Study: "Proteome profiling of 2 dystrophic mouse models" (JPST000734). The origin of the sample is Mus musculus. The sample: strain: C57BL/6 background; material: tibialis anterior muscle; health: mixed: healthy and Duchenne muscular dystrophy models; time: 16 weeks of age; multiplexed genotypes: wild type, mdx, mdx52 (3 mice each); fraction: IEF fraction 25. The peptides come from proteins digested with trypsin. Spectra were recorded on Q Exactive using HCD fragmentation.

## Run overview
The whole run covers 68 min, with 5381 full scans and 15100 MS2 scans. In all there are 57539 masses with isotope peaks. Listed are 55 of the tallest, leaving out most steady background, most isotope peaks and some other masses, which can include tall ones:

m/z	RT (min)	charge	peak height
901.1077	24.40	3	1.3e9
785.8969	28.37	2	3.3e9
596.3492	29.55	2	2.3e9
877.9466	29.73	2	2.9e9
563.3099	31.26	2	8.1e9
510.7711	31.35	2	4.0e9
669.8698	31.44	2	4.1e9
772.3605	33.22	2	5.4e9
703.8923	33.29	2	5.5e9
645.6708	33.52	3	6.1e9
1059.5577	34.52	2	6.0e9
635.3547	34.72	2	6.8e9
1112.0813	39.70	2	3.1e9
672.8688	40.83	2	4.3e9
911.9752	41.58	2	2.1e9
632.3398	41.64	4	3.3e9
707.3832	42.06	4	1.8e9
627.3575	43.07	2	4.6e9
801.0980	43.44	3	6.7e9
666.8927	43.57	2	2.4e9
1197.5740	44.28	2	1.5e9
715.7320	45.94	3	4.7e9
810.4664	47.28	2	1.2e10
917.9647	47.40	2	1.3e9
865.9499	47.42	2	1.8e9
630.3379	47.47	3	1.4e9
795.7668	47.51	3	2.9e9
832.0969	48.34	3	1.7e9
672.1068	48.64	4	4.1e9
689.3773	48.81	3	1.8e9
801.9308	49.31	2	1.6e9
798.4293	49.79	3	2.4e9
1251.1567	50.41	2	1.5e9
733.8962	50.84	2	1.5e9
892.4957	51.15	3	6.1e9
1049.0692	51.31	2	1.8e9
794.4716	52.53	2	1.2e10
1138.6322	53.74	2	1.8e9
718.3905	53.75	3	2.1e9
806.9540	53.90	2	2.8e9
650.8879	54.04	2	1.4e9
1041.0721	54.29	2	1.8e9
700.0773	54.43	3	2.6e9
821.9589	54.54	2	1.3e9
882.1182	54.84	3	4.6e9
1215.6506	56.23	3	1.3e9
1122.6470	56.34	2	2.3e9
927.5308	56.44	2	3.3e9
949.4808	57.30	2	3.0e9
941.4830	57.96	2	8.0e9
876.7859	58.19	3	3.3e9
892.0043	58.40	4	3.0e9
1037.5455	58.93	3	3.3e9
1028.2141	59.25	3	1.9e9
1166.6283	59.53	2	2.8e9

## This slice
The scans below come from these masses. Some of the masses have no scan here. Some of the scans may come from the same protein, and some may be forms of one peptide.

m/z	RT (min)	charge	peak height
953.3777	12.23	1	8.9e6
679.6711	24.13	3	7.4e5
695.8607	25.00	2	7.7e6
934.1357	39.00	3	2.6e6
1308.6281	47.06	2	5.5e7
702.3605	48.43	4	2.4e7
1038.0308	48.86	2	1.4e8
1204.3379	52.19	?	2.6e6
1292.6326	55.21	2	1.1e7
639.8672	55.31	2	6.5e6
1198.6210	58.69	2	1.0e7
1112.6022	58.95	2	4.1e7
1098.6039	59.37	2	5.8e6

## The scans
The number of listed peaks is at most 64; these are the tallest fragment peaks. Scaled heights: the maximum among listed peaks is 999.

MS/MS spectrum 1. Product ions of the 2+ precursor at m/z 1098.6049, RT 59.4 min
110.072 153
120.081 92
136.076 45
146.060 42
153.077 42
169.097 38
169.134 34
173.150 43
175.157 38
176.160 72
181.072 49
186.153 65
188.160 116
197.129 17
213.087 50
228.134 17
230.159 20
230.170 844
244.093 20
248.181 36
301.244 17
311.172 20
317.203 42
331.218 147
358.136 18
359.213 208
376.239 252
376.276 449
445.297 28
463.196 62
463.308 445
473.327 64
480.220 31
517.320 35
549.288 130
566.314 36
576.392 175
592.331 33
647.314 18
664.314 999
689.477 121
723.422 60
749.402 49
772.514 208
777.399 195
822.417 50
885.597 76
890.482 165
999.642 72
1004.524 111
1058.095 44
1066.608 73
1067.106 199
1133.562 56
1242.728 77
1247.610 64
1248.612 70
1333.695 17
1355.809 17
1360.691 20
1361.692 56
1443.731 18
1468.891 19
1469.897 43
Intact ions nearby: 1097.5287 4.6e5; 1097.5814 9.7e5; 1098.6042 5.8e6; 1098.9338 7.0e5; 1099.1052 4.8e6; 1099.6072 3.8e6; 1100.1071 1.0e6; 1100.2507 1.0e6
Best match: (tmt)-EW(kyn)DLLNENIM(ox)LLSK(tmt) (probable)
Protein: 26S proteasome non-ATPase regulatory subunit 12 (Psmd12, Q9D8W5)
Peak labels: 228.134 int. LN; 230.170 cleaved tag; 244.093 int. NE; 331.218 a1; 358.136 int. NEN; 359.213 b1; 376.276 y1; 445.297 y2-18; 463.308 y2; 549.288 b2; 576.392 y3; 664.314 b3; 689.477 y4; 749.402 a4; 772.514 y5-64; 777.399 b4; 885.597 y6-64; 890.482 b5; 999.642 y7-64; 1004.524 b6; 1066.608 prec-64^2; 1133.562 b7; 1242.728 y9-64; 1247.610 b8; 1248.612 b8 isotope; 1355.809 y10-64; 1360.691 b9; 1443.731 b10-64; 1468.891 y11-64

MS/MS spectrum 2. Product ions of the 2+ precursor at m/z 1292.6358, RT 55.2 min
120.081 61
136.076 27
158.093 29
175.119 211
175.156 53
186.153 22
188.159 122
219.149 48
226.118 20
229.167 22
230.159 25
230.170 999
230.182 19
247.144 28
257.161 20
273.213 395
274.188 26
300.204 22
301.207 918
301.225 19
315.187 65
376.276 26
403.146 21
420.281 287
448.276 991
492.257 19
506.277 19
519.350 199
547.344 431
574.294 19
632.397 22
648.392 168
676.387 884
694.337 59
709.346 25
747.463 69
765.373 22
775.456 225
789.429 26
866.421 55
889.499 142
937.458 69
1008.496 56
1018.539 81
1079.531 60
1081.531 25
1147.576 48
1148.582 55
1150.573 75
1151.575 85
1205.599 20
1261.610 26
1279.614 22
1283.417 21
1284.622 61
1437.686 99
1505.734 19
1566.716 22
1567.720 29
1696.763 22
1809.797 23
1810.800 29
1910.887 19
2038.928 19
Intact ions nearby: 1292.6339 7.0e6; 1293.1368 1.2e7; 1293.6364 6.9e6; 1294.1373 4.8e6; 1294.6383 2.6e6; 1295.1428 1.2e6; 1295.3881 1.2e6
Best match: (tmt)-AFVEVNEEGTEAAAATAGMMTVR (confident)
Protein: Serpin B6 (Serpinb6, Q60854)
Peak labels: 120.081 imm(F); 158.093 y1-17; 175.119 y1; 219.149 int. FV-28; 230.170 cleaved tag; 247.144 int. FV; 257.161 y2-17; 273.213 a1; 274.188 y2; 301.207 b1; 420.281 a2; 448.276 b2; 506.277 y4; 519.350 a3; 547.344 b3; 648.392 a4; 676.387 b4; 694.337 y6; 747.463 a5; 765.373 y7; 775.456 b5; 866.421 y8; 889.499 b6; 937.458 y9; 1008.496 y10; 1018.539 b7; 1079.531 y11; 1147.576 b8; 1148.582 b8 isotope; 1150.573 y12; 1151.575 y12 isotope; 1261.610 y13-18; 1279.614 y13; 1437.686 y15; 1505.734 b12; 1566.716 y16; 1567.720 y16 isotope; 1809.797 y18; 1810.800 y18 isotope

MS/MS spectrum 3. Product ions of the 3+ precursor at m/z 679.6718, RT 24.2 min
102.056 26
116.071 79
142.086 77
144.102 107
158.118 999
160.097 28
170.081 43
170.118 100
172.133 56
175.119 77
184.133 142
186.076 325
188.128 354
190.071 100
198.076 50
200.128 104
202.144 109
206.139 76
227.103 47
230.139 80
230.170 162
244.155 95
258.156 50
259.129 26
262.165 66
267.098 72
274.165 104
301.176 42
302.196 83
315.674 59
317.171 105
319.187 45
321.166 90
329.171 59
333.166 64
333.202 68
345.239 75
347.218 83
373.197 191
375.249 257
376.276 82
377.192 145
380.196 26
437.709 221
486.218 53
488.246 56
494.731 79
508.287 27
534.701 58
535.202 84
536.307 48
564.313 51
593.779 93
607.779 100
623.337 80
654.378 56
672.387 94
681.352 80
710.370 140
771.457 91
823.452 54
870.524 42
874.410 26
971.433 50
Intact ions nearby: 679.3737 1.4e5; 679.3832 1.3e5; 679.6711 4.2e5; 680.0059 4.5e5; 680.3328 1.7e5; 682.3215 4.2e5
Best match: (tmt)-ERDEDNPELSSC(cam)K(tmt) (confident)
Protein: Nibrin (Nbn, Q9R207)
Peak labels: 102.056 imm(E); 230.170 cleaved tag; 315.674 b3^2; 376.276 y1; 380.196 b4^2; 437.709 b5^2; 486.218 b6-17^2; 494.731 b6^2; 536.307 y2; 607.779 b8^2; 623.337 y3; 710.370 y4; 823.452 y5; 874.410 b5; 971.433 b6-17

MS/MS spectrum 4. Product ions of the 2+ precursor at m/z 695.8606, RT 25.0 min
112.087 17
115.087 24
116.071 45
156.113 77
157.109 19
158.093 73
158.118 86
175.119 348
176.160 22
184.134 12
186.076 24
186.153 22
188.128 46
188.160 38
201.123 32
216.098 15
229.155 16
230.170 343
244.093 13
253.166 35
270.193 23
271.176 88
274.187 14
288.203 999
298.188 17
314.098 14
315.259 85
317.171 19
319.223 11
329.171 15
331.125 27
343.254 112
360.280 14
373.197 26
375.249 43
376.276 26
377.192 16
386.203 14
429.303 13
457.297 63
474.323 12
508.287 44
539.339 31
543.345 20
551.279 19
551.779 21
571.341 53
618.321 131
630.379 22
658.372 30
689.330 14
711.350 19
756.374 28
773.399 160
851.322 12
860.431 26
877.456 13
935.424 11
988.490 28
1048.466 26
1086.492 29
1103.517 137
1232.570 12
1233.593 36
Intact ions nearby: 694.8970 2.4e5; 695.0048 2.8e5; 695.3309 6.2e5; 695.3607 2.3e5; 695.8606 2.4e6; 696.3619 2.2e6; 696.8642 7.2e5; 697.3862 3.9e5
Best match: (tmt)-LNNSDSQDIR (confident)
Protein: TRAF-type zinc finger domain-containing protein 1 (Trafd1, Q3UDK1)
Peak labels: 112.087 imm(R-17); 157.109 y1-18; 158.093 y1-17; 175.119 y1; 216.098 int. SQ; 230.170 cleaved tag; 244.093 int. QD; 270.193 y2-18; 271.176 y2-17; 288.203 y2; 315.259 a1; 331.125 int. DSQ; 343.254 b1; 386.203 y3-17; 429.303 a2; 457.297 b2; 543.345 a3; 571.341 b3; 618.321 y5; 630.379 a4; 658.372 b4; 756.374 b5-17; 773.399 b5; 860.431 b6; 988.490 b7; 1048.466 y9; 1086.492 b8-17; 1103.517 b8

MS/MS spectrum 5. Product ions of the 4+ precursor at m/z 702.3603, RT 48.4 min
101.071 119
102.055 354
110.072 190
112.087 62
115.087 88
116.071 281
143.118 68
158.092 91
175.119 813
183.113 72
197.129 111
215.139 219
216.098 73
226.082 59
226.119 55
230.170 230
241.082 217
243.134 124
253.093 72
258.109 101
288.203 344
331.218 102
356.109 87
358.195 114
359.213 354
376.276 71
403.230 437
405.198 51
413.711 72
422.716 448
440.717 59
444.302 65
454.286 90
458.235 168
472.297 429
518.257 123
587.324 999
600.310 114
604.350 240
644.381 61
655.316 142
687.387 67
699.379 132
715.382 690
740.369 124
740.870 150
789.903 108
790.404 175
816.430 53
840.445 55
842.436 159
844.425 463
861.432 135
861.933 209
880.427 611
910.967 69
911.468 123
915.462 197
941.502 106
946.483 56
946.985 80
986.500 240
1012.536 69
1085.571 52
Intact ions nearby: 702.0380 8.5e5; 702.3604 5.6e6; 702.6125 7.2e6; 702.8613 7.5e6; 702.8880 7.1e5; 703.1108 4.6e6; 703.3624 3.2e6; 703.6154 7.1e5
Best match: (tmt)-EIDQEAAVE(me)VSQLRDPQHDLDR (probable)
Protein: Cytochrome b-c1 complex subunit Rieske, mitochondrial (Uqcrfs1, Q9CR68)
Peak labels: 101.071 imm(Q); 102.055 imm(E); 110.072 imm(H); 112.087 imm(R-17); 158.092 y1-17; 175.119 y1; 215.139 int. VE(me)-28; 216.098 int. SQ; 226.119 int. PQ; 230.170 cleaved tag; 243.134 int. VE(me); 253.093 int. HD; 258.109 int. QE; 331.218 a1; 359.213 b1; 403.230 y3; 440.717 y7^2; 444.302 a2; 454.286 b2-18; 472.297 b2; 518.257 y4; 587.324 b3; 655.316 y5; 687.387 a4; 715.382 b4; 740.369 y12^2; 740.870 y12^2 isotope; 789.903 y13^2; 790.404 y13^2 isotope; 816.430 a5; 844.425 b5; 861.432 y14^2; 861.933 y14^2 isotope; 880.427 y7; 910.967 y15^2; 911.468 y15^2 isotope; 915.462 b6; 946.483 y16^2; 946.985 y16^2 isotope; 986.500 b7; 1012.536 b16^2; 1085.571 b8

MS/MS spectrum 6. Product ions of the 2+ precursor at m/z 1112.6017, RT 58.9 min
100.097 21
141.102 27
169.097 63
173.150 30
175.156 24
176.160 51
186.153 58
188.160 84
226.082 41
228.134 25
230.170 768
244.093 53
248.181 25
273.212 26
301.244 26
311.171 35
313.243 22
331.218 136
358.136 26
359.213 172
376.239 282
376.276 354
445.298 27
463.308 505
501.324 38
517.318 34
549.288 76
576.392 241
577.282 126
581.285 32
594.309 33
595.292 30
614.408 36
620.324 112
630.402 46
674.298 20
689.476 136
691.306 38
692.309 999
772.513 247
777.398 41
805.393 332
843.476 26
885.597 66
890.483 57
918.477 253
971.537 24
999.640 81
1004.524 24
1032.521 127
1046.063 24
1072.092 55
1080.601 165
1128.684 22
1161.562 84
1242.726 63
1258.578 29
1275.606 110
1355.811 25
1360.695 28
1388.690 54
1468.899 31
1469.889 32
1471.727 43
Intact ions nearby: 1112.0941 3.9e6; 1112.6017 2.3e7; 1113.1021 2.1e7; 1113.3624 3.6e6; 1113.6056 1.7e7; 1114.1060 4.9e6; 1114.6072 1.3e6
Compared with scan 1, this peptide measures about 27.99 Da heavier. Recurring here: that scan's b1, y1, y2, y3 and y4. Shifted by that mass: that scan's b2 to 577.282, b3 to 692.309, b4 to 805.393, b5 to 918.477, b6 to 1032.521.
Best match: (tmt)-EW(diox)DLLNENIM(ox)LLSK(tmt) (probable)
Protein: 26S proteasome non-ATPase regulatory subunit 12 (Psmd12, Q9D8W5)
Peak labels: 226.082 int. NE-18; 228.134 int. LN; 230.170 cleaved tag; 244.093 int. NE; 331.218 a1; 358.136 int. NEN; 359.213 b1; 376.276 y1; 445.298 y2-18; 463.308 y2; 549.288 a2; 576.392 y3; 577.282 b2; 674.298 b3-18; 689.476 y4; 692.309 b3; 772.513 y5-64; 777.398 a4; 805.393 b4; 885.597 y6-64; 890.483 a5; 918.477 b5; 999.640 y7-64; 1004.524 a6; 1032.521 b6; 1080.601 prec-64^2; 1128.684 y8-64; 1161.562 b7; 1242.726 y9-64; 1258.578 b8-17; 1275.606 b8; 1355.811 y10-64; 1360.695 a9; 1388.690 b9; 1468.899 y11-64; 1471.727 b10-64

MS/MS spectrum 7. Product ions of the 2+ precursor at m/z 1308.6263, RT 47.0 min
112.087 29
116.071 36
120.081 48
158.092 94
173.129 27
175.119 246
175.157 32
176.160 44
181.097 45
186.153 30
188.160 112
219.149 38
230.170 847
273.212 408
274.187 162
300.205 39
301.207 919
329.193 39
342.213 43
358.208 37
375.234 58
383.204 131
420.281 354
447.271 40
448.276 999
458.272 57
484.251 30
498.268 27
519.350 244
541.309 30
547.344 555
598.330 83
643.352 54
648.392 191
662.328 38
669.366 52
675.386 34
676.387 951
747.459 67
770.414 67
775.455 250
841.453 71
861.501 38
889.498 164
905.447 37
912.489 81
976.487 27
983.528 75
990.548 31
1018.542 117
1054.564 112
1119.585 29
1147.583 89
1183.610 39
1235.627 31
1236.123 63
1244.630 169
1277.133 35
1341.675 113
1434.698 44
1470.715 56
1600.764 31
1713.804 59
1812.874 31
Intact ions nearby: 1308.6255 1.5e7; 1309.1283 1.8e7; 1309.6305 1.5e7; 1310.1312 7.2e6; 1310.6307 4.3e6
Compared with scan 2, this peptide measures about 31.98 Da heavier. Recurring here: scan 2's b3, b4, b5, b6, b7, b8, y1 and y2.
Best match: (tmt)-AFVEVNEEGTEAAAATAGM(ox)M(ox)TVR (confident)
Protein: Serpin B6 (Serpinb6, Q60854)
Peak labels: 112.087 imm(R-17); 120.081 imm(F); 158.092 y1-17; 175.119 y1; 230.170 cleaved tag; 273.212 a1; 274.187 y2; 301.207 b1; 358.208 y3-17; 375.234 y3; 420.281 a2; 448.276 b2; 458.272 y4-64; 519.350 a3; 547.344 b3; 648.392 a4; 662.328 y6-64; 676.387 b4; 747.459 a5; 775.455 b5; 861.501 a6; 889.498 b6; 905.447 y9-64; 976.487 y10-64; 990.548 a7; 1018.542 b7; 1119.585 a8; 1147.583 b8; 1434.698 b11

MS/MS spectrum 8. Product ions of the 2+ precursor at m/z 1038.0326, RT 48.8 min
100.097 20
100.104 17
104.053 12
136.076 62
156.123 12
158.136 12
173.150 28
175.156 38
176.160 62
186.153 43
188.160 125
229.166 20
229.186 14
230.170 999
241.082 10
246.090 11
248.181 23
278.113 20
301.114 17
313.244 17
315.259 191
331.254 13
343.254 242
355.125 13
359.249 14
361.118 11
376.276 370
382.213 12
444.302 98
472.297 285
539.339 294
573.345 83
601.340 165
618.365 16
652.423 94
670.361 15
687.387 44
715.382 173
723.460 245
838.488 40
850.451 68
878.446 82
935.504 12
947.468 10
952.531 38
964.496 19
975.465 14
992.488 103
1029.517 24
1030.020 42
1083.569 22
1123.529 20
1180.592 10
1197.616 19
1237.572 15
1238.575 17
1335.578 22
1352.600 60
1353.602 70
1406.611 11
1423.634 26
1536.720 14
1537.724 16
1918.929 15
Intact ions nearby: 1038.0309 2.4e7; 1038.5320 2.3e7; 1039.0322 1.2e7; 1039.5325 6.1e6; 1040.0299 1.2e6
Best match: (tmt)-LEENYNMNDALYK(tmt) (confident)
Protein: Serpin B6 (Serpinb6, Q60854)
Peak labels: 104.053 imm(M); 136.076 imm(Y); 230.170 cleaved tag; 246.090 int. NM; 278.113 int. NY; 301.114 int. NDA; 315.259 a1; 343.254 b1; 359.249 y1-17; 361.118 int. MND; 376.276 y1; 444.302 a2; 472.297 b2; 539.339 y2; 573.345 a3; 601.340 b3; 652.423 y3; 687.387 a4; 715.382 b4; 723.460 y4; 838.488 y5; 850.451 a5; 878.446 b5; 935.504 y6-17; 952.531 y6; 964.496 a6; 975.465 b6-17; 992.488 b6; 1029.517 prec-17^2; 1030.020 prec-17^2 isotope; 1083.569 y7; 1123.529 b7; 1180.592 y8-17; 1197.616 y8; 1237.572 b8; 1238.575 b8 isotope; 1335.578 b9-17; 1352.600 b9; 1353.602 b9 isotope; 1406.611 b10-17; 1423.634 b10; 1536.720 b11; 1537.724 b11 isotope

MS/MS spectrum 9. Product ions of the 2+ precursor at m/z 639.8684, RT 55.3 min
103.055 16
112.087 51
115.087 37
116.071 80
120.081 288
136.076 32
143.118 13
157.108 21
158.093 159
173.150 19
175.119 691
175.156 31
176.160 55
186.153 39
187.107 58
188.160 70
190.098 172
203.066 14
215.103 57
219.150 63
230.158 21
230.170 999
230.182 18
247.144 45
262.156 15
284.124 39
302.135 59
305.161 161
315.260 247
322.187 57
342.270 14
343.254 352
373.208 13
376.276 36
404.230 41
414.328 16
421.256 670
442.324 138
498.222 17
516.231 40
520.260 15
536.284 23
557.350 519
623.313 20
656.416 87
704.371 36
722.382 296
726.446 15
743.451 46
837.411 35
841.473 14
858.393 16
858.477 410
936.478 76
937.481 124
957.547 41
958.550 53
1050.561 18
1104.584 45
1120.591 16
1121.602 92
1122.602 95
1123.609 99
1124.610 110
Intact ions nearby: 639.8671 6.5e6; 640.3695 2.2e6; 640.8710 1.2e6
Best match: (tmt)-IVDVSDVFR (confident)
Protein: Aspartate--tRNA ligase, mitochondrial (Dars2, Q8BIP0)
Peak labels: 112.087 imm(R-17); 120.081 imm(F); 157.108 y1-18; 158.093 y1-17; 175.119 y1; 187.107 int. VS; 203.066 int. SD; 215.103 int. VD; 219.150 int. VF-28; 230.170 cleaved tag; 247.144 int. VF; 284.124 int. DVS-18; 302.135 int. DVS; 305.161 y2-17; 315.260 a1; 322.187 y2; 343.254 b1; 404.230 y3-17; 414.328 a2; 421.256 y3; 442.324 b2; 536.284 y4; 557.350 b3; 623.313 y5; 656.416 b4; 704.371 y6-18; 722.382 y6; 743.451 b5; 837.411 y7; 858.477 b6; 936.478 y8; 957.547 b7

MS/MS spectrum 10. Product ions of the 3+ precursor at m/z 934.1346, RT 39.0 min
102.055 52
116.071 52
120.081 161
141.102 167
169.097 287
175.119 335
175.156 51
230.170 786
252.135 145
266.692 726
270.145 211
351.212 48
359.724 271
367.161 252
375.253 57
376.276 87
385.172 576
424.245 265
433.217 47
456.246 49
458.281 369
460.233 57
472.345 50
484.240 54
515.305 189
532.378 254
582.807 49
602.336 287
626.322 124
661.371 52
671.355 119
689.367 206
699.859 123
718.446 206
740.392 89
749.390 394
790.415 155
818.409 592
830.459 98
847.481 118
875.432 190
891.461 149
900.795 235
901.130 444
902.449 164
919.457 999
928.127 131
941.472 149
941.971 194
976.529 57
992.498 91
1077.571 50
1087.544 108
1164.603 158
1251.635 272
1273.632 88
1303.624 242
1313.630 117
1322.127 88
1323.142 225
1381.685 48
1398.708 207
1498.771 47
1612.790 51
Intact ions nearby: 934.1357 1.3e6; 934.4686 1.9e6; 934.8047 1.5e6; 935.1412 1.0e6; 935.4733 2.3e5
Best match: (tmt)-K(succ)GSSETPATDVFSSTEEGEK(tmt)R (probable)
Protein: 26S proteasome non-ATPase regulatory subunit 12 (Psmd12, Q9D8W5)
Peak labels: 102.055 imm(E); 120.081 imm(F); 141.102 int. PA-28; 169.097 int. PA; 175.119 y1; 230.170 cleaved tag; 252.135 int. TPA-18; 266.692 y2^2; 270.145 int. TPA; 351.212 y4-17^2; 359.724 y4^2; 385.172 int. PATD; 424.245 y5^2; 458.281 b1; 460.233 b6^2; 484.240 int. PATDV; 515.305 b2; 532.378 y2; 582.807 y8^2; 602.336 b3; 626.322 y9^2; 661.371 a4; 671.355 b4-18; 689.367 b4; 699.859 y10^2; 718.446 y4; 740.392 y11-18^2; 749.390 y11^2; 790.415 a5; 818.409 b5; 830.459 y5-17; 847.481 y5; 891.461 a6; 919.457 b6; 928.127 prec-18^3; 941.472 y15^2; 941.971 y15^2 isotope; 976.529 y6; 1077.571 y7; 1087.544 b8; 1164.603 y8; 1251.635 y9; 1303.624 b10; 1313.630 b20^2; 1381.685 y10-17; 1398.708 y10; 1612.790 y12

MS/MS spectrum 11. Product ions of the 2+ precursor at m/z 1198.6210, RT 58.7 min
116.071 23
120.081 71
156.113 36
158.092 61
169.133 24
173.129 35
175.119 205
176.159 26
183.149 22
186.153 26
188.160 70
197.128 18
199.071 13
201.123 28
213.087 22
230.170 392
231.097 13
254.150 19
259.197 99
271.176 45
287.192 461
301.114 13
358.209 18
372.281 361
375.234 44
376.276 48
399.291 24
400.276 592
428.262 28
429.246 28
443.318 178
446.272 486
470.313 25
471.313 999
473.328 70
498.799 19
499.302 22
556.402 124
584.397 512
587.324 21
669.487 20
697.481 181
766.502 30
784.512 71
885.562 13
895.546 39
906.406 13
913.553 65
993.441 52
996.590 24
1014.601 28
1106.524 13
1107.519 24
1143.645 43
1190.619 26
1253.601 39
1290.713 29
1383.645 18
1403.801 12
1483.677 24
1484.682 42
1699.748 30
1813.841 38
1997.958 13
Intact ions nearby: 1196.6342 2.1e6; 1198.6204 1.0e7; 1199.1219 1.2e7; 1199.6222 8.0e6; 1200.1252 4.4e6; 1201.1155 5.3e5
Best match: (tmt)-GLAILSETEFLSC(cam)ANDASIR (confident)
Protein: Phospholipase A-2-activating protein (Plaa, P27612)
Peak labels: 120.081 imm(F); 158.092 y1-17; 173.129 int. LS-28; 175.119 y1; 201.123 int. LS; 213.087 int. ET-18; 230.170 cleaved tag; 231.097 int. ET; 259.197 a1; 271.176 y2-17; 287.192 b1; 301.114 int. AND; 358.209 y3-17; 372.281 a2; 375.234 y3; 400.276 b2; 428.262 y4-18; 429.246 y4-17; 443.318 a3; 446.272 y4; 471.313 b3; 556.402 a4; 584.397 b4; 669.487 a5; 697.481 b5; 766.502 b6-18; 784.512 b6; 885.562 a7; 895.546 b7-18; 906.406 y8; 913.553 b7; 993.441 y9; 996.590 b8-18; 1014.601 b8; 1106.524 y10; 1143.645 b9; 1253.601 y11; 1290.713 b10; 1403.801 b11; 1483.677 y13; 1484.682 y13 isotope; 1699.748 y15

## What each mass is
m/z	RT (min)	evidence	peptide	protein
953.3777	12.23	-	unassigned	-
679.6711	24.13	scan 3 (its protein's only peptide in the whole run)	(tmt)-ERDEDNPELSSC(cam)K(tmt)	Nbn (rests on one peptide)
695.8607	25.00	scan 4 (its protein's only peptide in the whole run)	(tmt)-LNNSDSQDIR	Trafd1 (rests on one peptide)
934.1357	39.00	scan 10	(tmt)-K(succ)GSSETPATDVFSSTEEGEK(tmt)R	Psmd12
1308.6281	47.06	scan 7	(tmt)-AFVEVNEEGTEAAAATAGM(ox)M(ox)TVR	Serpinb6
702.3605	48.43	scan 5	(tmt)-EIDQEAAVE(me)VSQLRDPQHDLDR	Uqcrfs1
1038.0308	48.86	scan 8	(tmt)-LEENYNMNDALYK(tmt)	Serpinb6
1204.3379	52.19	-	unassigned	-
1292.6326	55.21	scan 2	(tmt)-AFVEVNEEGTEAAAATAGMMTVR	Serpinb6
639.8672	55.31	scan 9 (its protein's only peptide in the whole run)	(tmt)-IVDVSDVFR	Dars2 (rests on one peptide)
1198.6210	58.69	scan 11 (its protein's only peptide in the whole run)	(tmt)-GLAILSETEFLSC(cam)ANDASIR	Plaa (rests on one peptide)
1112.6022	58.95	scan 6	(tmt)-EW(diox)DLLNENIM(ox)LLSK(tmt)	Psmd12
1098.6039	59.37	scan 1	(tmt)-EW(kyn)DLLNENIM(ox)LLSK(tmt)	Psmd12

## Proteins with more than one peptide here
- Scans 1, 6 and 10: 2 peptides of 26S proteasome non-ATPase regulatory subunit 12 (Psmd12, Q9D8W5). These scans cover residues 79-92 and 330-350 of its 456 residues.
- Scans 2, 7 and 8: 2 peptides of Serpin B6 (Serpinb6, Q60854). These scans cover residues 278-290 and 321-343 of its 378 residues.